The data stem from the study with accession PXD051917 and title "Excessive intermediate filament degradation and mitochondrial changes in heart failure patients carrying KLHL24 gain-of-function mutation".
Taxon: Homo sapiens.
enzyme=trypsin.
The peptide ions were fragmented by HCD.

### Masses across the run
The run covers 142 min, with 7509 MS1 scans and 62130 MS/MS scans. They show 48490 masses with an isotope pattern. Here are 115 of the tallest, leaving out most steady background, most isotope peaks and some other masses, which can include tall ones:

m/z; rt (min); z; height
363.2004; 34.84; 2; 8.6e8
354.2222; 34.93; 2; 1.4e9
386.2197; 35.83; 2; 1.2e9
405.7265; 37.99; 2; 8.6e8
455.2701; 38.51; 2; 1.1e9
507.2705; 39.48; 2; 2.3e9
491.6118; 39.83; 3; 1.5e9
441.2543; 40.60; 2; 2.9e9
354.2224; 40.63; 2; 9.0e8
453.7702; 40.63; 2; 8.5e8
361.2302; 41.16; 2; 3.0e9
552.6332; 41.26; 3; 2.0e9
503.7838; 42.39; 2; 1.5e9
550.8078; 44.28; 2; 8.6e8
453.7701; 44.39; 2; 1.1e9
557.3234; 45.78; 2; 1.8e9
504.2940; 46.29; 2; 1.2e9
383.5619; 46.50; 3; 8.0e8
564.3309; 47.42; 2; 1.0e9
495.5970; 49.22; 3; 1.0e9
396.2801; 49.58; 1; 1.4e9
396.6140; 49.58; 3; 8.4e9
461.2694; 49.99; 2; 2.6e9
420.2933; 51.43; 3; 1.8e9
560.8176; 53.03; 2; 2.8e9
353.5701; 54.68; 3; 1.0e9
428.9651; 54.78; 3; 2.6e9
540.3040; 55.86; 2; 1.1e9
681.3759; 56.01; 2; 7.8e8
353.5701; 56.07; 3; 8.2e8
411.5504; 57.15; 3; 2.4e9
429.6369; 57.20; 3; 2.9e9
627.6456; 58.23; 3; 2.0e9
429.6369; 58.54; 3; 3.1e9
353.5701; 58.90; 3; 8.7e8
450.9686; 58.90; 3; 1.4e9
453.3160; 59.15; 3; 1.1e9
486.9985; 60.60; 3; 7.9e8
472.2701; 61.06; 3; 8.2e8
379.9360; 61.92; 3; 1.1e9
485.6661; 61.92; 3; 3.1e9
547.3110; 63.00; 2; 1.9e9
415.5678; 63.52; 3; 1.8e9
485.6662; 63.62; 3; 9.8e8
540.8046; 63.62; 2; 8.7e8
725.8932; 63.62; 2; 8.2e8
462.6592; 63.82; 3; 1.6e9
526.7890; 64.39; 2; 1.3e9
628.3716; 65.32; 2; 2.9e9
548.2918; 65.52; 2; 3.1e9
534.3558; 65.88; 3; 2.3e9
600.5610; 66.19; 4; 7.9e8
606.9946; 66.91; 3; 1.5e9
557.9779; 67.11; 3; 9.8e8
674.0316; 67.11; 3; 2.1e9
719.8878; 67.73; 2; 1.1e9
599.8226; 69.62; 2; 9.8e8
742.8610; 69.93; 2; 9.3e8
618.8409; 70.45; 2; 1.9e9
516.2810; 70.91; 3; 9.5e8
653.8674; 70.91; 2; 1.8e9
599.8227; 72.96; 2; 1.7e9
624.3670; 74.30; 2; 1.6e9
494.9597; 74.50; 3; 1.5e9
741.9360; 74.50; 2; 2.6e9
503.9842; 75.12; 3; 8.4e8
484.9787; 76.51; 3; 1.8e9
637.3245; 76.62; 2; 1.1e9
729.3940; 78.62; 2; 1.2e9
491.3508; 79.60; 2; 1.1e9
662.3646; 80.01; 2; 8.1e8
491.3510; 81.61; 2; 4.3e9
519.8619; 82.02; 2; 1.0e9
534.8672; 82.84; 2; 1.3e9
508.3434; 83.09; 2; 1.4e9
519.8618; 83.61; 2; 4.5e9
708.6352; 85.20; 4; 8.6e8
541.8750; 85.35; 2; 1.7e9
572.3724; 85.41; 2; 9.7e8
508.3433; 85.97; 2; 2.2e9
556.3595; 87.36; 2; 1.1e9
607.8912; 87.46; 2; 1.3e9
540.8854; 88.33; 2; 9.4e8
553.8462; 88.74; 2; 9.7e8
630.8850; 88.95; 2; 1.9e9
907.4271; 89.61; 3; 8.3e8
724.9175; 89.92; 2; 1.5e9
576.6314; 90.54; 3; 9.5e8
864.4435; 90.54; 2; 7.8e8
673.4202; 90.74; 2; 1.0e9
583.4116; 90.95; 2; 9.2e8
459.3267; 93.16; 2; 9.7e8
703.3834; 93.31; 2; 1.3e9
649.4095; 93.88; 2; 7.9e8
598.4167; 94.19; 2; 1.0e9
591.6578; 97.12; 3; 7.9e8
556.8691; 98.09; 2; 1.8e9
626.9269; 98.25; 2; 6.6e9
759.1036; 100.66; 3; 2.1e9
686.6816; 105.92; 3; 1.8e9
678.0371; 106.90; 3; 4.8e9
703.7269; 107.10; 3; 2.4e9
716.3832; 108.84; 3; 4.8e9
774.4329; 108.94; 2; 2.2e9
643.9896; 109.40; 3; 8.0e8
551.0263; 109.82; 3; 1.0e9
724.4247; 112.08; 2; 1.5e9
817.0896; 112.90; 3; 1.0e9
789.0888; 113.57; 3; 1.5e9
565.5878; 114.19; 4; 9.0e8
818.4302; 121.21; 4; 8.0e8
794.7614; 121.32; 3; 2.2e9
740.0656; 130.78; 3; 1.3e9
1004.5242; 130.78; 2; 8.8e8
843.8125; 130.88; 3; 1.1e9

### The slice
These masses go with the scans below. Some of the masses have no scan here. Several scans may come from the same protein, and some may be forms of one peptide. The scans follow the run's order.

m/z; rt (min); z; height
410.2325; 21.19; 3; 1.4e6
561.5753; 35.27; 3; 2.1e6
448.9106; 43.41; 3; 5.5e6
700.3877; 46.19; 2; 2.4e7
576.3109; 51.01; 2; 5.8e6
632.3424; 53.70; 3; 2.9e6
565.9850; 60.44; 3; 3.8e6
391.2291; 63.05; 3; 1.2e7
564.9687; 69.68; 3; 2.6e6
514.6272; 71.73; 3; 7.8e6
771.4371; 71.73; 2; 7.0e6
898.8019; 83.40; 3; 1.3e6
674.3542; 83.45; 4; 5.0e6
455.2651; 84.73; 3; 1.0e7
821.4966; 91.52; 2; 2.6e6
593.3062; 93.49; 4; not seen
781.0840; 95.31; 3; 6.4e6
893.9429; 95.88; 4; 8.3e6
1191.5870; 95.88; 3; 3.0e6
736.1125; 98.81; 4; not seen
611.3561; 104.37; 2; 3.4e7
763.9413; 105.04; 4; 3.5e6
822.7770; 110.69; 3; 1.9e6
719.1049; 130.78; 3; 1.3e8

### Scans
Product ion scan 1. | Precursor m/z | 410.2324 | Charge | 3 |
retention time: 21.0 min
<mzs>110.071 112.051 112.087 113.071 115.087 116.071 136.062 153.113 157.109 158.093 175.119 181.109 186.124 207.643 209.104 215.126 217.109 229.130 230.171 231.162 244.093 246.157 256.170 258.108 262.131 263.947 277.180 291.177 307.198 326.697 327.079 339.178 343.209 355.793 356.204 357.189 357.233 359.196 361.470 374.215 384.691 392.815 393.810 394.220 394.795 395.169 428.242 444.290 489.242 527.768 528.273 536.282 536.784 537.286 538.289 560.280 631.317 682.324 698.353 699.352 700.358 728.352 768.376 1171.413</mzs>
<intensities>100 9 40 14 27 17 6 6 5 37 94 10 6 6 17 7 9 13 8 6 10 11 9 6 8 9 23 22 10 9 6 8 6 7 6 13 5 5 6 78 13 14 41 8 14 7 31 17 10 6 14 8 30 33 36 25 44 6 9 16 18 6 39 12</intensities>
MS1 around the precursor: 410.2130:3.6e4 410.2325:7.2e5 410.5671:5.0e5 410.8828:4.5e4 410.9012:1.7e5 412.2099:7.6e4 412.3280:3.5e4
Best hit: (tmtpro)-RHAADQAR
Match confidence: 99%
Source protein: Sodium/calcium exchanger 1 (SLC8A1, P32418)
Fragment matches:
* 110.071 = imm H
* 112.087 = imm R-NH3
* 157.109 = y1-H2O
* 158.093 = y1-NH3
* 175.119 = y1
* 181.109 = int. HA-CO
* 209.104 = int. HA
* 229.130 = y2-NH3
* 231.162 = b1(2+)
* 244.093 = int. DQ
* 246.157 = y2
* 258.108 = int. AAD
* 291.177 = b2-NH3(2+)
* 326.697 = b3-NH3(2+)
* 356.204 = y3-H2O
* 357.189 = y3-NH3
* 374.215 = y3
* 384.691 = y7(2+)
* 395.169 = int. HAAD
* 428.242 = b5(2+)
* 489.242 = y4
* 560.280 = y5
* 631.317 = y6
* 768.376 = y7

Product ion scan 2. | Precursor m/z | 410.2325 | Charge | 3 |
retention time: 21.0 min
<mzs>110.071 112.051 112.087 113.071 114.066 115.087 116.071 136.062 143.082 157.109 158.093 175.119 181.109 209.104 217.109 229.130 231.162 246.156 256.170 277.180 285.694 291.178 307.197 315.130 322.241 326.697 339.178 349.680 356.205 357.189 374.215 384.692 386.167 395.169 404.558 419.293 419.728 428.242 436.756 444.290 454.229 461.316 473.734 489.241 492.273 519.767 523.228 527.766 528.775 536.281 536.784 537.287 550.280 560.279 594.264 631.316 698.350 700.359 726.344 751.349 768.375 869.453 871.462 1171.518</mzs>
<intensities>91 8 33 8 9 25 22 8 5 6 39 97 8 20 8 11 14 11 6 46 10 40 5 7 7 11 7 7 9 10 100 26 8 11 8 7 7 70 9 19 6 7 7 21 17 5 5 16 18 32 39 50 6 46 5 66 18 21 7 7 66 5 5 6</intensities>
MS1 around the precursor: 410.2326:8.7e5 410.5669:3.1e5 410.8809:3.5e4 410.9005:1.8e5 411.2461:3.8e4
Same precursor as scan 1 and at about the same time. The peaks in common include scan 1's y1, y2, y3, y4, y5, y6, y7 and y7(2+).
Best hit: (tmtpro)-RHAADQAR
Match confidence: 99%
Source protein: Sodium/calcium exchanger 1 (SLC8A1, P32418)
Fragment matches:
* 110.071 = imm H
* 112.087 = imm R-NH3
* 115.087 = int. AA-CO
* 143.082 = int. AA
* 157.109 = y1-H2O
* 158.093 = y1-NH3
* 175.119 = y1
* 181.109 = int. HA-CO
* 209.104 = int. HA
* 229.130 = y2-NH3
* 231.162 = b1(2+)
* 246.156 = y2
* 291.178 = b2-NH3(2+)
* 315.130 = int. ADQ
* 326.697 = b3-NH3(2+)
* 356.205 = y3-H2O
* 357.189 = y3-NH3
* 374.215 = y3
* 384.692 = y7(2+)
* 386.167 = int. AADQ
* 395.169 = int. HAAD
* 404.558 = p-NH3(3+)
* 419.728 = b5-NH3(2+)
* 428.242 = b5(2+)
* 461.316 = b1
* 489.241 = y4
* 492.273 = b6(2+)
* 560.279 = y5
* 631.316 = y6
* 751.349 = y7-NH3
* 768.375 = y7

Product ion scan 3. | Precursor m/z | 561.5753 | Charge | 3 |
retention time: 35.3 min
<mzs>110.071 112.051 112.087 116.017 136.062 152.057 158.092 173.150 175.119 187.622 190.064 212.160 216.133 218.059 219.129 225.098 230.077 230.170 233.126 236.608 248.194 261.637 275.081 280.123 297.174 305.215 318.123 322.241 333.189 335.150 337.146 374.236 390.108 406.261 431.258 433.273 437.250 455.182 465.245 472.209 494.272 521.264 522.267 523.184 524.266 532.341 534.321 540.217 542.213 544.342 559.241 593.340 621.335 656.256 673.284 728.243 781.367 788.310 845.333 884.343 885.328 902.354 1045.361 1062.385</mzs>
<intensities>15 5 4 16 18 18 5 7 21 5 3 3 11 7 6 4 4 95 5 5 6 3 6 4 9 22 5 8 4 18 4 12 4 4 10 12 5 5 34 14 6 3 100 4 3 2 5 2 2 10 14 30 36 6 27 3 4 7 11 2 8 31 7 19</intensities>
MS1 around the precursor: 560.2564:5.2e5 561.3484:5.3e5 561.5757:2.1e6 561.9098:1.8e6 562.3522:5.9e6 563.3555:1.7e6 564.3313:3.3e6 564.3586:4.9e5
Best hit: (tmtpro)-C(cam)GVC(cam)GGDNSHC(cam)R
Match confidence: 99%
Source protein: A disintegrin and metalloproteinase with thrombospondin motifs 14 (ADAMTS14, Q8WXS8) (or a close relative)
Fragment matches:
* 110.071 = imm H
* 112.087 = imm R-NH3
* 158.092 = y1-NH3
* 175.119 = y1
* 190.064 = int. C(cam)G-CO
* 218.059 = int. C(cam)G
* 225.098 = int. SH
* 230.077 = int. DN
* 236.608 = y3(2+)
* 275.081 = int. C(cam)GG
* 280.123 = y4(2+)
* 305.215 = intact tag
* 318.123 = y2-NH3
* 335.150 = y2
* 337.146 = y5(2+)
* 390.108 = int. C(cam)GGD
* 437.250 = a1
* 455.182 = y3-NH3
* 465.245 = b1
* 472.209 = y3
* 494.272 = a2
* 522.267 = b2
* 523.184 = y9-NH3(2+)
* 542.213 = y4-NH3
* 559.241 = y4
* 593.340 = a3
* 621.335 = b3
* 656.256 = y5-NH3
* 673.284 = y5
* 781.367 = b4
* 788.310 = y6
* 845.333 = y7
* 884.343 = y8-H2O
* 885.328 = y8-NH3
* 902.354 = y8
* 1045.361 = y9-NH3
* 1062.385 = y9

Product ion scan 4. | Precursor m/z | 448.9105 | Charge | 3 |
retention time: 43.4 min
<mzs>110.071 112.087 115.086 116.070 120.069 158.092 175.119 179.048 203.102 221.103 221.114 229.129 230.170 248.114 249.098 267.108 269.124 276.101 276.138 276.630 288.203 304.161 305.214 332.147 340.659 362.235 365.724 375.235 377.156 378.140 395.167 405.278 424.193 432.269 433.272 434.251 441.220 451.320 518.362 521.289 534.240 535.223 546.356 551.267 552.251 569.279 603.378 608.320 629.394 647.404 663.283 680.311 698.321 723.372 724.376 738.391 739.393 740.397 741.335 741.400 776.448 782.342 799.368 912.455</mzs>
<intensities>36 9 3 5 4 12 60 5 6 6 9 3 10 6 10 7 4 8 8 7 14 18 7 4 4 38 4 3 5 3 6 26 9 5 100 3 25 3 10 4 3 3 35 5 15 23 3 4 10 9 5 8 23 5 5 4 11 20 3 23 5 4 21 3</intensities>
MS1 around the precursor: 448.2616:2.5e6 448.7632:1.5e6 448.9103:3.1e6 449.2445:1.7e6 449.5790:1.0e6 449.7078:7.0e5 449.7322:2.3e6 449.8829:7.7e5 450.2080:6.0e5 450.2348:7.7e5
Best hit: (tmtpro)-GALTEQHER
Match confidence: 99%
Source protein: Protein bicaudal D homolog 1 (BICD1, Q96G01)
Fragment matches:
* 110.071 = imm H
* 112.087 = imm R-NH3
* 158.092 = y1-NH3
* 175.119 = y1
* 221.114 = y3(2+)
* 249.098 = int. HE-H2O
* 267.108 = int. HE
* 276.138 = y4-H2O(2+)
* 276.630 = y4-NH3(2+)
* 304.161 = y2
* 305.214 = intact tag
* 340.659 = y5-H2O(2+)
* 362.235 = b1
* 377.156 = int. EQH-H2O
* 395.167 = int. EQH
* 405.278 = a2
* 424.193 = y3-NH3
* 433.272 = b2
* 441.220 = y3
* 518.362 = a3
* 521.289 = b7(2+)
* 546.356 = b3
* 551.267 = y4-H2O
* 552.251 = y4-NH3
* 569.279 = y4
* 629.394 = b4-H2O
* 647.404 = b4
* 680.311 = y5-H2O
* 698.321 = y5
* 776.448 = b5
* 782.342 = y6-NH3
* 799.368 = y6
* 912.455 = y7

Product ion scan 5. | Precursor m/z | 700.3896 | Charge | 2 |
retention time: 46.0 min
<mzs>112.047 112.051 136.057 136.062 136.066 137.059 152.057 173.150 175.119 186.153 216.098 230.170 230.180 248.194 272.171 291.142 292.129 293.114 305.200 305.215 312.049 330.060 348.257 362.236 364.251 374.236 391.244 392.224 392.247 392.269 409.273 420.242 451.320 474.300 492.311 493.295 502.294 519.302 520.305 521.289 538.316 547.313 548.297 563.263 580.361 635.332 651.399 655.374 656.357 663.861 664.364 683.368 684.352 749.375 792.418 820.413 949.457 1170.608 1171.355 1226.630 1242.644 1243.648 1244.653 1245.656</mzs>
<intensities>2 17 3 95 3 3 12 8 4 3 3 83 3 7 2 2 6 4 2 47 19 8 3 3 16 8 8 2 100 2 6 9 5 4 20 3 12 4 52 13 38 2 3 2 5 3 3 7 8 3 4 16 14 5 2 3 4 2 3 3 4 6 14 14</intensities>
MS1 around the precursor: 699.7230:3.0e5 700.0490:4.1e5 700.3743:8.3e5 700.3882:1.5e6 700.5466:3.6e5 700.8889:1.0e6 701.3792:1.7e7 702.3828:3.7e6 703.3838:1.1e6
Best hit: (tmtpro)-DQSNAEK(tmtpro)
Match confidence: 99%
Source protein: Oxysterol-binding protein-related protein 9 (OSBPL9, Q96SU4)
Fragment matches:
* 305.215 = intact tag
* 392.247 = a1
* 420.242 = b1
* 451.320 = y1
* 520.305 = a2
* 548.297 = b2
* 580.361 = y2
* 635.332 = b3
* 651.399 = y3
* 749.375 = b4
* 792.418 = a5
* 820.413 = b5
* 949.457 = b6

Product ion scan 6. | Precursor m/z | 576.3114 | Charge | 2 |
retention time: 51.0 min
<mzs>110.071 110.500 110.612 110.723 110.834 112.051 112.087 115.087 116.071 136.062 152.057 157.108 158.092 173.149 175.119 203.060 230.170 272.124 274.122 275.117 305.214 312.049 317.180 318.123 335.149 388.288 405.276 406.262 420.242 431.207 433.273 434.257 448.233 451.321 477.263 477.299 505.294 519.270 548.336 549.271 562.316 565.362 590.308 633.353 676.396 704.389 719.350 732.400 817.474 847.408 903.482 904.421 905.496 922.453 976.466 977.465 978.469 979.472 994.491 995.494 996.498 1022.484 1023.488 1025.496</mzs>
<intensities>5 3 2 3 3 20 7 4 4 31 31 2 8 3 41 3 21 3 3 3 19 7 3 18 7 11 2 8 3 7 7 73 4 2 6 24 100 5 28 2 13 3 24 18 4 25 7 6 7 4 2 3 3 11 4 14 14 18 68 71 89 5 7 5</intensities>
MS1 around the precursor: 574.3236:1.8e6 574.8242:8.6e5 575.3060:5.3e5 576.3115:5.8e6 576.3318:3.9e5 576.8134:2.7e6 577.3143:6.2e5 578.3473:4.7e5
Best hit: (tmtpro)-QEAALC(cam)R
Match confidence: 99%
Source protein: WW domain-containing transcription regulator protein 1 (WWTR1, Q9GZV5)
Fragment matches:
* 112.087 = imm R-NH3
* 157.108 = y1-H2O
* 158.092 = y1-NH3
* 175.119 = y1
* 272.124 = int. EAA
* 305.214 = intact tag
* 318.123 = y2-NH3
* 335.149 = y2
* 405.276 = a1
* 431.207 = y3-NH3
* 433.273 = b1
* 448.233 = y3
* 519.270 = y4
* 562.316 = b2
* 590.308 = y5
* 633.353 = b3
* 676.396 = a4
* 704.389 = b4
* 719.350 = y6
* 817.474 = b5

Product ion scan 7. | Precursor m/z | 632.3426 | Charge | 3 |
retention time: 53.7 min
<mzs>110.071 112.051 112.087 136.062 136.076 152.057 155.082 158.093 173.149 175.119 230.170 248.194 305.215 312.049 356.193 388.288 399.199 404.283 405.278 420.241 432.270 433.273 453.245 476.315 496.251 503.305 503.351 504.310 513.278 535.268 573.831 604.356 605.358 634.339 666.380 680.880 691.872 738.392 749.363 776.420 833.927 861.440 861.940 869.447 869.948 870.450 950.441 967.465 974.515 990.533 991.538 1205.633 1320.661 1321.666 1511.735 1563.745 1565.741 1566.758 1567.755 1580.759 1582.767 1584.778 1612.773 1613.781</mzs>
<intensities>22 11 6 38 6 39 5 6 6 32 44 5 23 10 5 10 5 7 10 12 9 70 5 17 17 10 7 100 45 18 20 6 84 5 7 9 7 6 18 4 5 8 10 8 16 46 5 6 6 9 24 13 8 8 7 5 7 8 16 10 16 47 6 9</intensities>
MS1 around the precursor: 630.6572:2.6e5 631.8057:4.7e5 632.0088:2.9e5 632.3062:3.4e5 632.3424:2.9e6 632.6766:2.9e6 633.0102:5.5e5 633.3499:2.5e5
Best hit: (tmtpro)-DDVDNSK(tmtpro)PGPSR
Match confidence: 99%
Source protein: Golgi-specific brefeldin A-resistance guanine nucleotide exchange factor 1 (GBF1, Q92538)
Fragment matches:
* 112.087 = imm R-NH3
* 158.093 = y1-NH3
* 175.119 = y1
* 305.215 = intact tag
* 399.199 = y4-NH3
* 420.241 = b1
* 496.251 = y5-NH3
* 513.278 = y5
* 535.268 = b2
* 573.831 = y8(2+)
* 634.339 = b3
* 680.880 = y10(2+)
* 691.872 = b7(2+)
* 738.392 = y11(2+)
* 749.363 = b4
* 950.441 = b6

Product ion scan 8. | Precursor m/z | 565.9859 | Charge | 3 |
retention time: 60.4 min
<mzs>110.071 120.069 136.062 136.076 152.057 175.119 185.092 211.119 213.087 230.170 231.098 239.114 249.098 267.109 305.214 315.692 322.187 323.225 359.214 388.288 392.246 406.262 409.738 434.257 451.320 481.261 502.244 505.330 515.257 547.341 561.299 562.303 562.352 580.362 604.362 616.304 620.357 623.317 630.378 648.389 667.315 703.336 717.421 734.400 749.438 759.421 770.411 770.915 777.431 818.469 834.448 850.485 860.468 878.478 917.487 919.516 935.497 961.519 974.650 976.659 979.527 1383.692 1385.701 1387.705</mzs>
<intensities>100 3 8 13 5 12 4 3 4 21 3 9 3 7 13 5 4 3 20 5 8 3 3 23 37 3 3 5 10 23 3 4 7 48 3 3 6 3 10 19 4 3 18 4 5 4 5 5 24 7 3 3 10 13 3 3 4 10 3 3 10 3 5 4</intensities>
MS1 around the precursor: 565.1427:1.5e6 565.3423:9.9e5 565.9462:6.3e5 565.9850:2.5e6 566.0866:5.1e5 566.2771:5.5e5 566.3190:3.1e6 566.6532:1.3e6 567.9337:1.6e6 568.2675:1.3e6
Best hit: (tmtpro)-ELTETTHEK(tmtpro)
Match confidence: 99%
Source protein: Protein bicaudal D homolog 1 (BICD1, Q96G01)
Fragment matches:
* 110.071 = imm H
* 211.119 = int. TH-CO
* 213.087 = int. TE-H2O
* 231.098 = int. TE
* 239.114 = int. TH
* 249.098 = int. HE-H2O
* 267.109 = int. HE
* 305.214 = intact tag
* 359.214 = y3(2+)
* 406.262 = a1
* 409.738 = y4(2+)
* 434.257 = b1
* 451.320 = y1
* 547.341 = b2
* 562.352 = y2-H2O
* 580.362 = y2
* 623.317 = b8(2+)
* 630.378 = b3-H2O
* 648.389 = b3
* 717.421 = y3
* 749.438 = a4
* 759.421 = b4-H2O
* 777.431 = b4
* 818.469 = y4
* 850.485 = a5
* 860.468 = b5-H2O
* 878.478 = b5
* 919.516 = y5
* 961.519 = b6-H2O
* 979.527 = b6

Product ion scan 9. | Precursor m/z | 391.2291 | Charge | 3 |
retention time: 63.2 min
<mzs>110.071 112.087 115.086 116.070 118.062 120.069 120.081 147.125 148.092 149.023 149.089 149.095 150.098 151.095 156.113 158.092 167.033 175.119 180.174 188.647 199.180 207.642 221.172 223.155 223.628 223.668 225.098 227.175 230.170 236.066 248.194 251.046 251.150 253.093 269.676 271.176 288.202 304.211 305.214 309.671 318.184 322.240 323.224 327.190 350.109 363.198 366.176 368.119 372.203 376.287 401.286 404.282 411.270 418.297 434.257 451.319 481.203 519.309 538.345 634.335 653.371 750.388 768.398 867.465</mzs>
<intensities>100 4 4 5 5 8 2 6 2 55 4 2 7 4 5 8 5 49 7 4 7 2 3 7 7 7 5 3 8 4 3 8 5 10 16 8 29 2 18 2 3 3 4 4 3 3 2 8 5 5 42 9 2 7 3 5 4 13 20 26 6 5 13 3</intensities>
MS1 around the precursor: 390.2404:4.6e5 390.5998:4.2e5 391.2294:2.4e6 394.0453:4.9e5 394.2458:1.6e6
Best hit: (tmtpro)-VDDHIIR
Match confidence: 80%
Also possible: (tmtpro)-VDDHLIR - 15%
These differ only by I and L, which have the same mass.
Source protein: Semaphorin-3A (SEMA3A, Q14563) (or a close relative)
Fragment matches for the leading candidate:
* 110.071 = imm H
* 112.087 = imm R-NH3
* 158.092 = y1-NH3
* 175.119 = y1
* 199.180 = int. II-CO
* 223.155 = int. HI-CO
* 225.098 = int. DH-CO
* 227.175 = int. II
* 251.150 = int. HI
* 253.093 = int. DH
* 269.676 = y4(2+)
* 271.176 = y2-NH3
* 288.202 = y2
* 305.214 = intact tag
* 318.184 = y5-H2O(2+)
* 327.190 = y5(2+)
* 366.176 = int. DHI
* 368.119 = int. DDH
* 376.287 = a1
* 401.286 = y3
* 404.282 = b1
* 481.203 = int. DDHI
* 519.309 = b2
* 538.345 = y4
* 634.335 = b3
* 653.371 = y5
* 750.388 = y6-H2O
* 768.398 = y6

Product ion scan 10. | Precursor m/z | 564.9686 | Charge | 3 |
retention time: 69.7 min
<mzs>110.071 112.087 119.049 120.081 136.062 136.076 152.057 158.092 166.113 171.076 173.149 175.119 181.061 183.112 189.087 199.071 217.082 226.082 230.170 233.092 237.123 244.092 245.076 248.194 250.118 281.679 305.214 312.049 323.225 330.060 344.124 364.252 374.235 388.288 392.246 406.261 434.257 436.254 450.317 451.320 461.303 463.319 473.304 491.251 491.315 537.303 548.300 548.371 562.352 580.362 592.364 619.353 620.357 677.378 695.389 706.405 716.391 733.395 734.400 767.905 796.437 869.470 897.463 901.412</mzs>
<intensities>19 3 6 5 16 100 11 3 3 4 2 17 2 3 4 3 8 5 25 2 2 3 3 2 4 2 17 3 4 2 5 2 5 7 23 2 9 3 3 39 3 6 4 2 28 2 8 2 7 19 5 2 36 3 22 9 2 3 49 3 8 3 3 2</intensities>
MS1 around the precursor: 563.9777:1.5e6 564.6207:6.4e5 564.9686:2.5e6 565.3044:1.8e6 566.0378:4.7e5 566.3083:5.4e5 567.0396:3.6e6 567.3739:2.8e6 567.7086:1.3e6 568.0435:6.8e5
Best hit: (tmtpro)-SVENYTDEK(tmtpro)
Match confidence: 99%
Source protein: Protein bicaudal D homolog 1 (BICD1, Q96G01)
Fragment matches:
* 136.076 = imm Y
* 189.087 = int. TD-CO
* 199.071 = int. TD-H2O
* 217.082 = int. TD
* 226.082 = int. EN-H2O
* 244.092 = int. EN
* 245.076 = int. DE
* 281.679 = y2-H2O(2+)
* 305.214 = intact tag
* 364.252 = a1
* 392.246 = b1
* 451.320 = y1
* 463.319 = a2
* 473.304 = b2-H2O
* 491.315 = b2
* 562.352 = y2-H2O
* 580.362 = y2
* 592.364 = a3
* 620.357 = b3
* 677.378 = y3-H2O
* 695.389 = y3
* 706.405 = a4
* 716.391 = b4-H2O
* 734.400 = b4
* 796.437 = y4
* 869.470 = a5
* 897.463 = b5

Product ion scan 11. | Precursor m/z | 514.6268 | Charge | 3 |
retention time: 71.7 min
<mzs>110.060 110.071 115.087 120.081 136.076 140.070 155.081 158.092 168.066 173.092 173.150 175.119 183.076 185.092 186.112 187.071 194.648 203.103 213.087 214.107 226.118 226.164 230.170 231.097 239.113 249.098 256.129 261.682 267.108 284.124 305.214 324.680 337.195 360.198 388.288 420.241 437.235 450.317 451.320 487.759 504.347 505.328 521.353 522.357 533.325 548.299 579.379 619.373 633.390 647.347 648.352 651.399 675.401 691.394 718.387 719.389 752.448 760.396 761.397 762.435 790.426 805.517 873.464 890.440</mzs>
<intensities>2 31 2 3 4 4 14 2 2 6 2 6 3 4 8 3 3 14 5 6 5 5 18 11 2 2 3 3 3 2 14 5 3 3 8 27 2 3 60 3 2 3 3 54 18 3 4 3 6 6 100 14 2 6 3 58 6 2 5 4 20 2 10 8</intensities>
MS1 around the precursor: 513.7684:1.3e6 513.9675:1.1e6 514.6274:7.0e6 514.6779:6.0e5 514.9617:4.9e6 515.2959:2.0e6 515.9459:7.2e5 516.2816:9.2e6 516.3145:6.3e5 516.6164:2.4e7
Best hit: (tmtpro)-DIDAATEAK(tmtpro)
Match confidence: 99%
Source protein: Oxysterol-binding protein-related protein 9 (OSBPL9, Q96SU4)
Fragment matches:
* 155.081 = int. AT-H2O
* 173.092 = int. AT
* 187.071 = int. DA
* 203.103 = int. TE-CO
* 213.087 = int. TE-H2O
* 226.164 = y1(2+)
* 231.097 = int. TE
* 261.682 = y2(2+)
* 305.214 = intact tag
* 420.241 = b1
* 451.320 = y1
* 504.347 = y2-H2O
* 505.328 = a2
* 522.357 = y2
* 533.325 = b2
* 633.390 = y3-H2O
* 648.352 = b3
* 651.399 = y3
* 691.394 = a4
* 719.389 = b4
* 752.448 = y4
* 762.435 = a5
* 790.426 = b5
* 873.464 = b6-H2O

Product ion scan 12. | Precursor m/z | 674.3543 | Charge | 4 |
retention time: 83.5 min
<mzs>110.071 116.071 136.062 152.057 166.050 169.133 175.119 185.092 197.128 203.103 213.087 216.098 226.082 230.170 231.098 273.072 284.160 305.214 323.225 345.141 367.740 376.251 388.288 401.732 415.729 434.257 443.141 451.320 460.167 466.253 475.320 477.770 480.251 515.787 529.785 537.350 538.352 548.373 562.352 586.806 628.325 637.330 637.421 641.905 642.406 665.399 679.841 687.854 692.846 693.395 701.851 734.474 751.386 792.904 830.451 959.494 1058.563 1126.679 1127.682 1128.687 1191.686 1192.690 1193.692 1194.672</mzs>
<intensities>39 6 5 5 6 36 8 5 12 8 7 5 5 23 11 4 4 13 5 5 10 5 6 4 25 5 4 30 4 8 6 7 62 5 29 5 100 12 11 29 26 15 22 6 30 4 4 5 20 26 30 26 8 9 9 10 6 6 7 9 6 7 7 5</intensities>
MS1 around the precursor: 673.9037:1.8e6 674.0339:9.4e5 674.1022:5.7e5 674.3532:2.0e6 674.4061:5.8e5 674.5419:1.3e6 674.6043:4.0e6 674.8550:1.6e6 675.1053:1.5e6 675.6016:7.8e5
Best hit: (tmtpro)-AVSMHEVNTEVTENDPVSK(tmtpro)
Match confidence: 99%
Source protein: Sodium/calcium exchanger 1 (SLC8A1, P32418)
Fragment matches:
* 110.071 = imm H
* 169.133 = int. PV-CO
* 185.092 = int. DP-CO
* 197.128 = int. PV
* 203.103 = int. TE-CO
* 213.087 = int. DP
* 216.098 = int. NT
* 231.098 = int. TE
* 284.160 = int. PVS
* 305.214 = intact tag
* 345.141 = int. NTE
* 367.740 = y4(2+)
* 376.251 = b1
* 415.729 = b5(2+)
* 451.320 = y1
* 460.167 = int. TEND
* 475.320 = b2
* 480.251 = b6(2+)
* 529.785 = b7(2+)
* 538.352 = y2
* 562.352 = b3
* 586.806 = b8(2+)
* 628.325 = b9-H2O(2+)
* 637.330 = b9(2+)
* 637.421 = y3
* 665.399 = a4
* 692.846 = b10-H2O(2+)
* 693.395 = b4
* 701.851 = b10(2+)
* 734.474 = y4
* 751.386 = b11(2+)
* 792.904 = b12-H2O(2+)
* 830.451 = b5
* 959.494 = b6
* 1058.563 = b7

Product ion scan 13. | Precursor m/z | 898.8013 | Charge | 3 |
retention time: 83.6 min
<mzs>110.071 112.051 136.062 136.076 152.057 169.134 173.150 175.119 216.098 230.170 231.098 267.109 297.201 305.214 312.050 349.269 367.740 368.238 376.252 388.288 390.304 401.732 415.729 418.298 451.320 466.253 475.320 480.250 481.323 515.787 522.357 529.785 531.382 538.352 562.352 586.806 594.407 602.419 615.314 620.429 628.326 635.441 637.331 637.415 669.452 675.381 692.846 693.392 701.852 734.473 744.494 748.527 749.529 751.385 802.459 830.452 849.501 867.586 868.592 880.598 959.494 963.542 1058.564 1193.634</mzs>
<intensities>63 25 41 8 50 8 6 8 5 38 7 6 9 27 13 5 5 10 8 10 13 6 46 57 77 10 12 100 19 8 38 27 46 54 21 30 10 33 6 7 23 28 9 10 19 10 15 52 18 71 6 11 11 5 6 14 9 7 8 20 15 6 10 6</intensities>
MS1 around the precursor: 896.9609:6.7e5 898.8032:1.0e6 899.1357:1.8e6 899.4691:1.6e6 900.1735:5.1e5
Same neutral mass as scan 12, in a different charge state and at about the same time. The peaks in common include that scan's b9(2+), b10(2+), b11(2+), y1, y2, y3, y4 and y4(2+).
Best hit: (tmtpro)-AVSMHEVNTEVTENDPVSK(tmtpro)
Match confidence: 99%
Source protein: Sodium/calcium exchanger 1 (SLC8A1, P32418)
Fragment matches:
* 110.071 = imm H
* 216.098 = int. NT
* 231.098 = int. TE
* 267.109 = int. HE
* 305.214 = intact tag
* 367.740 = y4(2+)
* 376.252 = b1
* 415.729 = b5(2+)
* 451.320 = y1
* 475.320 = b2
* 480.250 = b6(2+)
* 529.785 = b7(2+)
* 538.352 = y2
* 562.352 = b3
* 586.806 = b8(2+)
* 628.326 = b9-H2O(2+)
* 637.331 = b9(2+)
* 637.415 = y3
* 675.381 = b4-H2O
* 692.846 = b10-H2O(2+)
* 693.392 = b4
* 701.852 = b10(2+)
* 734.473 = y4
* 751.385 = b11(2+)
* 802.459 = a5
* 830.452 = b5
* 849.501 = y5
* 959.494 = b6
* 963.542 = y6
* 1058.564 = b7
* 1193.634 = y8

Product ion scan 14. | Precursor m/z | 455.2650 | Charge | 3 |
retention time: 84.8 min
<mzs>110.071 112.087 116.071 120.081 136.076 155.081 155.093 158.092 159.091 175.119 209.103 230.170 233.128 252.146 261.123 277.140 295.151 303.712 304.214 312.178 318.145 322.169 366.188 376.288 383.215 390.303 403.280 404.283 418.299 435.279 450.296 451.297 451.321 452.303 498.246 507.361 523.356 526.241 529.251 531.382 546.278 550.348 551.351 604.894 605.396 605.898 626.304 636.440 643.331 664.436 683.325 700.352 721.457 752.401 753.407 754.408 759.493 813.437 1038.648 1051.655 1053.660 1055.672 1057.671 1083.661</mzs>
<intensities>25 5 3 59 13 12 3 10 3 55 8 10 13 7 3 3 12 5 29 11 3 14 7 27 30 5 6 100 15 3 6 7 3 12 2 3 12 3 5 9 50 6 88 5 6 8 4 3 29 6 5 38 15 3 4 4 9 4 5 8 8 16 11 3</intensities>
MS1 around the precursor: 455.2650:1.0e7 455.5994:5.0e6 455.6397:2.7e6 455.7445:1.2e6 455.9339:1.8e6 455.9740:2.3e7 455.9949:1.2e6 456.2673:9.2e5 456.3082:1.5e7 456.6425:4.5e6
Best hit: (tmtpro)-VFLGPYAHR
Match confidence: 99%
Source protein: Semaphorin-3A (SEMA3A, Q14563)
Fragment matches:
* 110.071 = imm H
* 112.087 = imm R-NH3
* 120.081 = imm F
* 136.076 = imm Y
* 155.081 = int. GP
* 158.092 = y1-NH3
* 175.119 = y1
* 209.103 = int. AH
* 233.128 = int. PY-CO
* 261.123 = int. PY
* 295.151 = y2-NH3
* 312.178 = y2
* 318.145 = int. GPY
* 322.169 = y5(2+)
* 366.188 = y3-NH3
* 376.288 = a1
* 383.215 = y3
* 404.283 = b1
* 523.356 = a2
* 529.251 = y4-NH3
* 546.278 = y4
* 551.351 = b2
* 626.304 = y5-NH3
* 636.440 = a3
* 643.331 = y5
* 664.436 = b3
* 683.325 = y6-NH3
* 700.352 = y6
* 721.457 = b4
* 813.437 = y7

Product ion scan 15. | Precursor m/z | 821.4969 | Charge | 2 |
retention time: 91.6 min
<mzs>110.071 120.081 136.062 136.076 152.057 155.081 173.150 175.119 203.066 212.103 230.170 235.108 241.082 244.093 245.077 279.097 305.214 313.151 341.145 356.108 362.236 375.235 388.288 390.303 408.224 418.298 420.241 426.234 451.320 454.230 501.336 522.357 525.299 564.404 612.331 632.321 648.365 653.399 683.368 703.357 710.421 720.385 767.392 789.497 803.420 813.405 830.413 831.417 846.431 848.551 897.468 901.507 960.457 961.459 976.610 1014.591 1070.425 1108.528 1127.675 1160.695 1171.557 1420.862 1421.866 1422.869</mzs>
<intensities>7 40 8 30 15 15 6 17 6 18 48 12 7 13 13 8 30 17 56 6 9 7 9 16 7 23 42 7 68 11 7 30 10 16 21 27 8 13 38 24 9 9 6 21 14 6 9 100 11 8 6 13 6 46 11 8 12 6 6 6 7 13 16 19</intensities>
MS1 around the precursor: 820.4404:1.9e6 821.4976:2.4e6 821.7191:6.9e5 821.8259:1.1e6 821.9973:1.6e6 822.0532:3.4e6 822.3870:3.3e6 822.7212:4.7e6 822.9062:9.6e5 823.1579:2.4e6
Best hit: (tmtpro)-LM(ox)TGAGNILK(tmtpro)
Match confidence: 90%
Source protein: Sodium/calcium exchanger 1 (SLC8A1, P32418)
Fragment matches:
* 305.214 = intact tag
* 390.303 = a1
* 418.298 = b1
* 451.320 = y1
* 501.336 = b2-CH4SO
* 564.404 = y2
* 648.365 = b3-H2O
* 789.497 = p-CH4SO(2+)
* 848.551 = y5
* 901.507 = b7-CH4SO
* 976.610 = y7
* 1014.591 = b8-CH4SO
* 1127.675 = b9-CH4SO
* 1160.695 = y9-CH4SO

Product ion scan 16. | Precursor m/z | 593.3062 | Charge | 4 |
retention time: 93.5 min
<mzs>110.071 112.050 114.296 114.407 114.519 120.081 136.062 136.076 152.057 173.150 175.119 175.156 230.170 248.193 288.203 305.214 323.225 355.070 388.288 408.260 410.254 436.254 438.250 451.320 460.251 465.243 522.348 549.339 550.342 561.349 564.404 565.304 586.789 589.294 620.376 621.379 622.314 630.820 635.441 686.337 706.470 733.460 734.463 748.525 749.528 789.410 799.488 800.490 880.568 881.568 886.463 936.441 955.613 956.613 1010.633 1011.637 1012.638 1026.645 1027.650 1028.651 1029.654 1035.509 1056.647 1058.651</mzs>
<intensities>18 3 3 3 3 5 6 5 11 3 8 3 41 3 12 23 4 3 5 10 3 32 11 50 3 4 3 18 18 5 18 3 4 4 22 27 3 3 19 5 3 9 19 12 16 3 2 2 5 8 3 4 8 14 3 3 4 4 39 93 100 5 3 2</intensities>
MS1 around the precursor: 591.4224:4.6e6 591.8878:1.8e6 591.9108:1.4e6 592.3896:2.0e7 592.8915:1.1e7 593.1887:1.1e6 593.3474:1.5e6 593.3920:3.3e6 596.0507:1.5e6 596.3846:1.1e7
Best hit: (tmtpro)-MEGGGAEVHAQLPSLEGDLR
Match confidence: 90%
Source protein: Neuroblast differentiation-associated protein AHNAK (AHNAK, Q09666)
Fragment matches:
* 110.071 = imm H
* 175.119 = y1
* 288.203 = y2
* 305.214 = intact tag
* 408.260 = a1
* 436.254 = b1
* 460.251 = y4
* 586.789 = b9(2+)
* 589.294 = y5
* 622.314 = b3
* 686.337 = b11(2+)
* 789.410 = y7
* 886.463 = y8
* 936.441 = b7
* 1035.509 = b8

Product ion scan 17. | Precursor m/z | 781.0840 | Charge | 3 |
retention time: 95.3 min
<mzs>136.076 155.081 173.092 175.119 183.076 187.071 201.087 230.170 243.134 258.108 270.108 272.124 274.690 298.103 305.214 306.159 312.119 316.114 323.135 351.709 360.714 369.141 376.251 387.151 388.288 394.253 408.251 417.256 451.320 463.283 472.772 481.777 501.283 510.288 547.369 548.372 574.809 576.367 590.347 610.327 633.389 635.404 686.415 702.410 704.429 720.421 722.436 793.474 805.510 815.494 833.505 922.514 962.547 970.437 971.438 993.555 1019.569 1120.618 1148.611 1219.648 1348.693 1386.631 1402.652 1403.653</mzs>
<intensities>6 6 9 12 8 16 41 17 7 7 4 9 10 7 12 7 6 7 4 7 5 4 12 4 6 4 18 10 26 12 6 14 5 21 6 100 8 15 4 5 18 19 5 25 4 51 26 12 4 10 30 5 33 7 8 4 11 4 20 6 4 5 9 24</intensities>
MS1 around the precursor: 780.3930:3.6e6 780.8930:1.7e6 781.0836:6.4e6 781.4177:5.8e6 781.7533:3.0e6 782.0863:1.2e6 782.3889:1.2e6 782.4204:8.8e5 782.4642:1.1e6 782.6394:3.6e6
Best hit: (tmtpro)-ASLGSLEGEAEAEASSPK(tmtpro)
Match confidence: 99%
Source protein: Neuroblast differentiation-associated protein AHNAK (AHNAK, Q09666)
Fragment matches:
* 173.092 = int. EA-CO
* 183.076 = int. EA-H2O
* 187.071 = int. EG
* 201.087 = int. EA
* 243.134 = int. LE
* 258.108 = int. GEA
* 272.124 = int. AEA
* 274.690 = y2(2+)
* 298.103 = int. EGE-H2O
* 305.214 = intact tag
* 316.114 = int. EGE
* 376.251 = b1
* 387.151 = int. EGEA
* 451.320 = y1
* 463.283 = b2
* 548.372 = y2
* 576.367 = b3
* 633.389 = b4
* 635.404 = y3
* 702.410 = b5-H2O
* 704.429 = y4-H2O
* 720.421 = b5
* 722.436 = y4
* 793.474 = y5
* 805.510 = a6
* 815.494 = b6-H2O
* 833.505 = b6
* 922.514 = y6
* 962.547 = b7
* 993.555 = y7
* 1019.569 = b8
* 1120.618 = a9
* 1148.611 = b9
* 1219.648 = b10
* 1348.693 = b11

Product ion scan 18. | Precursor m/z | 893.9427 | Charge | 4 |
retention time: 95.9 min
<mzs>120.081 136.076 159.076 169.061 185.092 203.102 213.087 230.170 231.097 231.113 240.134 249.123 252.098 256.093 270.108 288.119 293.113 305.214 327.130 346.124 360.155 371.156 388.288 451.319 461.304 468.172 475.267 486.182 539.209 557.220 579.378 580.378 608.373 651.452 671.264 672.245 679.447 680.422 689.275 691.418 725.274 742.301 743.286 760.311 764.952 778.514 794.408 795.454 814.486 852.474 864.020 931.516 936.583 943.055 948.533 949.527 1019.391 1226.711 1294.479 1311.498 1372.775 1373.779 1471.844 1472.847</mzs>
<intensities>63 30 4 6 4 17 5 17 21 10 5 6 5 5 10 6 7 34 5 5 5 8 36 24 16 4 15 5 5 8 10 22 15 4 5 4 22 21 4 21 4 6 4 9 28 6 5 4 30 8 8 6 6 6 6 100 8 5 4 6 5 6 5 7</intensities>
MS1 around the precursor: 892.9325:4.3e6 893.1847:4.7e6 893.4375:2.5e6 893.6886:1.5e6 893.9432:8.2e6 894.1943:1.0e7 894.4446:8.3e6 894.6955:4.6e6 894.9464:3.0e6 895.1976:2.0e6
Best hit: TEDGTANAGSDYEFTEGTVVFK(tmtpro)PGDTQK(tmtpro)
Match confidence: 99%
Source protein: Sodium/calcium exchanger 1 (SLC8A1, P32418)
Fragment matches:
* 120.081 = imm F
* 136.076 = imm Y
* 159.076 = int. GT
* 203.102 = a2
* 213.087 = b2-H2O
* 231.097 = b2
* 231.113 = int. FT-H2O
* 249.123 = int. FT
* 270.108 = int. PGD
* 288.119 = int. TEG
* 293.113 = int. YE
* 305.214 = intact tag
* 346.124 = b3
* 371.156 = int. PGDT
* 451.319 = y1
* 475.267 = y6(2+)
* 486.182 = b5-H2O
* 557.220 = b6-H2O
* 579.378 = y2
* 580.378 = int. FK(tmtpro)
* 671.264 = b7-H2O
* 672.245 = b7-NH3
* 679.447 = int. VFK(tmtpro)
* 680.422 = y3
* 689.275 = b7
* 691.418 = y7(2+)
* 742.301 = b8-H2O
* 743.286 = b8-NH3
* 760.311 = b8
* 764.952 = y8(2+)
* 778.514 = int. VVFK(tmtpro)
* 795.454 = y4
* 814.486 = y9(2+)
* 852.474 = y5
* 864.020 = y10(2+)
* 931.516 = y6-H2O
* 943.055 = y12(2+)
* 949.527 = y6
* 1019.391 = b11
* 1294.479 = b13-NH3
* 1311.498 = b13

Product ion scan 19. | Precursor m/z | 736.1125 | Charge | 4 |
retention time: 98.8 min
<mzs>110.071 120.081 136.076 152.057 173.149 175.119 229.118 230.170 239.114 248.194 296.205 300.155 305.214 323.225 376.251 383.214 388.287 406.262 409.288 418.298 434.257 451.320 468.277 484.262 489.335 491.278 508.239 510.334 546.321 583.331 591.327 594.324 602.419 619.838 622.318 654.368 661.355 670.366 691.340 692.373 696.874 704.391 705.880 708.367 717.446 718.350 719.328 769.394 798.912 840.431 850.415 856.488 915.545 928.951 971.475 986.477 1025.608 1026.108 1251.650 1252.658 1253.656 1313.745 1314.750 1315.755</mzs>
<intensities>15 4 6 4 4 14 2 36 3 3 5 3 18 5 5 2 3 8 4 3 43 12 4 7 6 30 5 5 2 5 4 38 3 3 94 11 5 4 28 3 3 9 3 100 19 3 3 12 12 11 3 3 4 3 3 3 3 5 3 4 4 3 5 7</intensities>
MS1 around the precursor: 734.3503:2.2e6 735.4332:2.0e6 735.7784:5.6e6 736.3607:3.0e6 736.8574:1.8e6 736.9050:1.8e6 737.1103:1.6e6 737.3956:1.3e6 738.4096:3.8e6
Best hit: (tmtpro)-ALIDPTHEGTAEGMENMADAVTHAR
Match confidence: 90%
Source protein: Golgi-specific brefeldin A-resistance guanine nucleotide exchange factor 1 (GBF1, Q92538)
Fragment matches:
* 110.071 = imm H
* 175.119 = y1
* 305.214 = intact tag
* 376.251 = b1
* 383.214 = y3
* 484.262 = y4
* 489.335 = b2
* 583.331 = y5
* 591.327 = b8(2+)
* 602.419 = b3
* 619.838 = b9(2+)
* 654.368 = y6
* 661.355 = b10-H2O(2+)
* 670.366 = b10(2+)
* 696.874 = b11-H2O(2+)
* 705.880 = b11(2+)
* 717.446 = b4
* 769.394 = y7
* 798.912 = b13(2+)
* 840.431 = y8
* 915.545 = b6
* 928.951 = b15(2+)
* 971.475 = y9

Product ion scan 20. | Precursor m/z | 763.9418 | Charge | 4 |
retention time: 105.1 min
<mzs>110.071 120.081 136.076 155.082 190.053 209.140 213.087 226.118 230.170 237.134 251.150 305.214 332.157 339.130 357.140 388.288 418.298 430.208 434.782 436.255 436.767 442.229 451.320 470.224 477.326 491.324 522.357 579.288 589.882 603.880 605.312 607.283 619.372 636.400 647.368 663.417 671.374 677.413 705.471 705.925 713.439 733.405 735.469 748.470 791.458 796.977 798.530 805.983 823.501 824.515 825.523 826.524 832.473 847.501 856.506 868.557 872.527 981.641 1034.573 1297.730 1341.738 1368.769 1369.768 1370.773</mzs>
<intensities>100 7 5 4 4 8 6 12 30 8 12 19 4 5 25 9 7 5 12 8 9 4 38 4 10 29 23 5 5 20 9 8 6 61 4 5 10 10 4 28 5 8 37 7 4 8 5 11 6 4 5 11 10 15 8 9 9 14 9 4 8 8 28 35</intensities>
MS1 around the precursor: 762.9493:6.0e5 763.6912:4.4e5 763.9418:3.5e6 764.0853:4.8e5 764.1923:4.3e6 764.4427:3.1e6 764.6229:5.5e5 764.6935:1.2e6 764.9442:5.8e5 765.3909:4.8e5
Best hit: (tmtpro)-MK(tmtpro)LPQFGISTPGSDLHVNAK(tmtpro)
Match confidence: 99%
Source protein: Neuroblast differentiation-associated protein AHNAK (AHNAK, Q09666)
Fragment matches:
* 110.071 = imm H
* 120.081 = imm F
* 155.082 = int. PG
* 209.140 = int. HV-CO
* 226.118 = int. PQ
* 237.134 = int. HV
* 251.150 = int. LH
* 305.214 = intact tag
* 357.140 = int. PGSD
* 430.208 = int. PQFG
* 434.782 = b2(2+)
* 436.255 = b1
* 436.767 = y5(2+)
* 451.320 = y1
* 470.224 = int. PGSDL
* 491.324 = b3(2+)
* 522.357 = y2
* 603.880 = b5(2+)
* 607.283 = int. PGSDLH
* 619.372 = y3-NH3
* 636.400 = y3
* 671.374 = y10(2+)
* 677.413 = b6(2+)
* 705.925 = b7(2+)
* 735.469 = y4
* 796.977 = b9-H2O(2+)
* 805.983 = b9(2+)
* 847.501 = b10-H2O(2+)
* 856.506 = b10(2+)
* 868.557 = b2
* 872.527 = y5
* 981.641 = b3
* 1034.573 = b14(2+)
* 1341.738 = y10

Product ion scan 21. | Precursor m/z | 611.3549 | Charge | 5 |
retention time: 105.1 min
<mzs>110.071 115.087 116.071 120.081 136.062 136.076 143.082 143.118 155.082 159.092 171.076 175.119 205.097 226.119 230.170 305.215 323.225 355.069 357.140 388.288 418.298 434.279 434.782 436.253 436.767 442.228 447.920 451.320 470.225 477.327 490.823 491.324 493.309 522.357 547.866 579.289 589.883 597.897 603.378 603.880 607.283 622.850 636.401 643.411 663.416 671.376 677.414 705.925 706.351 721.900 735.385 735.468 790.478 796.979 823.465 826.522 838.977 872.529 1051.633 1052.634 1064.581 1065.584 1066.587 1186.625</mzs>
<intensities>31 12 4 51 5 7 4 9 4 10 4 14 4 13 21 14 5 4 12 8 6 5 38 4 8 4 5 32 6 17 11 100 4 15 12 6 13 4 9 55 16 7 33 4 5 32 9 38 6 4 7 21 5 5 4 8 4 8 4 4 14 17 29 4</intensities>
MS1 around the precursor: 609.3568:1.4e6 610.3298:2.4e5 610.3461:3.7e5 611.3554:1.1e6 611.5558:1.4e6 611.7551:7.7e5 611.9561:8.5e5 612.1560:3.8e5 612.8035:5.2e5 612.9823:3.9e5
Same neutral mass as scan 20, at another charge and at about the same time. Shared peaks include scan 20's b7(2+), y1, y2, y3, y4, y5, y5(2+) and y10(2+).
Best hit: (tmtpro)-MK(tmtpro)LPQFGISTPGSDLHVNAK(tmtpro)
Match confidence: 99%
Source protein: Neuroblast differentiation-associated protein AHNAK (AHNAK, Q09666)
Fragment matches:
* 110.071 = imm H
* 120.081 = imm F
* 155.082 = int. PG
* 205.097 = int. FG
* 226.119 = int. PQ
* 305.215 = intact tag
* 357.140 = int. PGSD
* 434.782 = b2(2+)
* 436.253 = b1
* 436.767 = y5(2+)
* 447.920 = y10(3+)
* 451.320 = y1
* 470.225 = int. PGSDL
* 491.324 = b3(2+)
* 493.309 = y6(2+)
* 522.357 = y2
* 603.880 = b5(2+)
* 607.283 = int. PGSDLH
* 622.850 = y9(2+)
* 636.401 = y3
* 671.376 = y10(2+)
* 677.414 = b6(2+)
* 705.925 = b7(2+)
* 721.900 = y11(2+)
* 735.468 = y4
* 796.979 = b9-H2O(2+)
* 872.529 = y5

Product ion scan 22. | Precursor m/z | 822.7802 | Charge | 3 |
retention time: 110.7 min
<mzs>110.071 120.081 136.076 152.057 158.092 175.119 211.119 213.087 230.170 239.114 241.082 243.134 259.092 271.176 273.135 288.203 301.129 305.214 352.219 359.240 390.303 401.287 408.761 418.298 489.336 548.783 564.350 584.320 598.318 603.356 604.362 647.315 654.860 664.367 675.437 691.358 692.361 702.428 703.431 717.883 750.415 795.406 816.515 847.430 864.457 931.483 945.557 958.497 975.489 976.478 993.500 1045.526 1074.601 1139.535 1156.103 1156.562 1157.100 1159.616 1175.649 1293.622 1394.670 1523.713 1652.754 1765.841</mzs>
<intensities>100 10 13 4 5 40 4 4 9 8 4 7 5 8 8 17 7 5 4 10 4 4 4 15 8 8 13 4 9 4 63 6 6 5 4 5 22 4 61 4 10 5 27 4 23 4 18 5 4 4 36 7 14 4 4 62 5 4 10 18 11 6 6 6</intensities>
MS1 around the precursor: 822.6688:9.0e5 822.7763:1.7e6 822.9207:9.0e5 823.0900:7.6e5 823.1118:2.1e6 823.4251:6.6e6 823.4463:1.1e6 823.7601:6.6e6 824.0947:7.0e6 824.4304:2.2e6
Best hit: (tmtpro)-RFEEETVLLNSQLEDAIR
Match confidence: 90%
Source protein: Protein bicaudal D homolog 1 (BICD1, Q96G01)
Fragment matches:
* 120.081 = imm F
* 158.092 = y1-NH3
* 175.119 = y1
* 271.176 = y2-NH3
* 288.203 = y2
* 305.214 = intact tag
* 359.240 = y3
* 548.783 = b6(2+)
* 598.318 = b7(2+)
* 654.860 = b8(2+)
* 931.483 = y8
* 1045.526 = y9
Likely co-fragmented peptide: (tmtpro)-LADVLEETHYENGEYIIR (3+, m/z 823.43): y3 401.287, b2 489.336, y4 564.350, b3 604.362, b4 703.431, y6 750.415, b5 816.515, y7 864.457, b6 945.557, y8 993.500, b7 1074.601, y9 1156.562, b8 1175.649, y10 1293.622, y11 1394.670, y12 1523.713, y13 1652.754, y14 1765.841

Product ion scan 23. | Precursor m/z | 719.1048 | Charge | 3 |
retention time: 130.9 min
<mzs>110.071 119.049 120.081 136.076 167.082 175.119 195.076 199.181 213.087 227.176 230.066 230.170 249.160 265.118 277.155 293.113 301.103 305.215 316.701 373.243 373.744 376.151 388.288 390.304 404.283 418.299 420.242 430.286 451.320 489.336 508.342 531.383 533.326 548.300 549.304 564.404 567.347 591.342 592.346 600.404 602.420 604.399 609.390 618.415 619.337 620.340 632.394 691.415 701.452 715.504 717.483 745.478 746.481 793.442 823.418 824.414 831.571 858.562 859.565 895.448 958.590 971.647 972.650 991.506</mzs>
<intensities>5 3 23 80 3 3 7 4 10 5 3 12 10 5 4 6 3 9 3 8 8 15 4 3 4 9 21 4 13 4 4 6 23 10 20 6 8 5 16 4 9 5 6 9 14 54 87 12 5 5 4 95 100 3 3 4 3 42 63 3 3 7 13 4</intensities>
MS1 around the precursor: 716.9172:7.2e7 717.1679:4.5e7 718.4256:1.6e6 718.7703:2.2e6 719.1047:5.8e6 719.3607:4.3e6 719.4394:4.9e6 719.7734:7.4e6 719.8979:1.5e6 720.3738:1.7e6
Best hit: (tmtpro)-ALLLNELGGFTITGK(tmtpro)
Match confidence: 90%
Source protein: Sodium/calcium exchanger 1 (SLC8A1, P32418)
Fragment matches:
* 120.081 = imm F
* 305.215 = intact tag
* 451.320 = y1
* 489.336 = b2
* 508.342 = y2
* 602.420 = b3
* 609.390 = y3
* 715.504 = b4
* 958.590 = b6

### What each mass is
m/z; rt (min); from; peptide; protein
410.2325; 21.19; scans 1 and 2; (tmtpro)-RHAADQAR; SLC8A1
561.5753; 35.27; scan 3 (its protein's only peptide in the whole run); (tmtpro)-C(cam)GVC(cam)GGDNSHC(cam)R; ADAMTS14 (or a close relative) (rests on one peptide)
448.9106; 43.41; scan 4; (tmtpro)-GALTEQHER; BICD1
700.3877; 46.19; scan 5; (tmtpro)-DQSNAEK(tmtpro); OSBPL9
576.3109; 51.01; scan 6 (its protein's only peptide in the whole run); (tmtpro)-QEAALC(cam)R; WWTR1 (rests on one peptide)
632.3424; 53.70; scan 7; (tmtpro)-DDVDNSK(tmtpro)PGPSR; GBF1
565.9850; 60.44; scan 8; (tmtpro)-ELTETTHEK(tmtpro); BICD1
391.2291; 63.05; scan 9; (tmtpro)-VDDHIIR (I or L uncertain); SEMA3A (or a close relative)
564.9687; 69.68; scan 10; (tmtpro)-SVENYTDEK(tmtpro); BICD1
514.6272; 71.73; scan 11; (tmtpro)-DIDAATEAK(tmtpro); OSBPL9
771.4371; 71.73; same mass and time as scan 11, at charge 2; (tmtpro)-DIDAATEAK(tmtpro); OSBPL9
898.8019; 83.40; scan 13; (tmtpro)-AVSMHEVNTEVTENDPVSK(tmtpro); SLC8A1
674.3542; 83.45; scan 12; (tmtpro)-AVSMHEVNTEVTENDPVSK(tmtpro); SLC8A1
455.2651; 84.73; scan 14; (tmtpro)-VFLGPYAHR; SEMA3A
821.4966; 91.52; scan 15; (tmtpro)-LM(ox)TGAGNILK(tmtpro); SLC8A1
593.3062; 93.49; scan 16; (tmtpro)-MEGGGAEVHAQLPSLEGDLR; AHNAK
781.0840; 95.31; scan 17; (tmtpro)-ASLGSLEGEAEAEASSPK(tmtpro); AHNAK
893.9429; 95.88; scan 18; TEDGTANAGSDYEFTEGTVVFK(tmtpro)PGDTQK(tmtpro); SLC8A1
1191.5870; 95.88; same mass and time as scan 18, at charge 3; TEDGTANAGSDYEFTEGTVVFK(tmtpro)PGDTQK(tmtpro); SLC8A1
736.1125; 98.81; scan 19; (tmtpro)-ALIDPTHEGTAEGMENMADAVTHAR; GBF1
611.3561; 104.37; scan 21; (tmtpro)-MK(tmtpro)LPQFGISTPGSDLHVNAK(tmtpro); AHNAK
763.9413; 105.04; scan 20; (tmtpro)-MK(tmtpro)LPQFGISTPGSDLHVNAK(tmtpro); AHNAK
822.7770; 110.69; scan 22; (tmtpro)-RFEEETVLLNSQLEDAIR; BICD1
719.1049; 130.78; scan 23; (tmtpro)-ALLLNELGGFTITGK(tmtpro); SLC8A1

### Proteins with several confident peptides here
- Scans 1, 2, 12, 13, 15, 18 and 23: 5 peptides of Sodium/calcium exchanger 1 (SLC8A1, P32418). These scans cover residues 371-388, 390-408, 446-473 and 639-653 of its 973 residues.
- Scans 4, 8, 10 and 22: 4 peptides of Protein bicaudal D homolog 1 (BICD1, Q96G01). These scans cover residues 23-31, 205-222, 359-367 and 444-452 of its 975 residues.
- Scans 5 and 11: 2 peptides of Oxysterol-binding protein-related protein 9 (OSBPL9, Q96SU4). These scans cover residues 182-188 and 680-688 of its 736 residues.
- Scans 7 and 19: 2 peptides of Golgi-specific brefeldin A-resistance guanine nucleotide exchange factor 1 (GBF1, Q92538). These scans cover residues 96-120 and 1353-1364 of its 1860 residues.
- Scans 9 and 14: 2 peptides of Semaphorin-3A (SEMA3A, Q14563). These scans cover residues 351-359 and 623-629 of its 771 residues. 1 of the peptides could also come from a close relative.
- Scans 16, 17, 20 and 21: 3 peptides of Neuroblast differentiation-associated protein AHNAK (AHNAK, Q09666). These scans cover residues 5248-5267, 5406-5425 and 5748-5765 of its 5890 residues.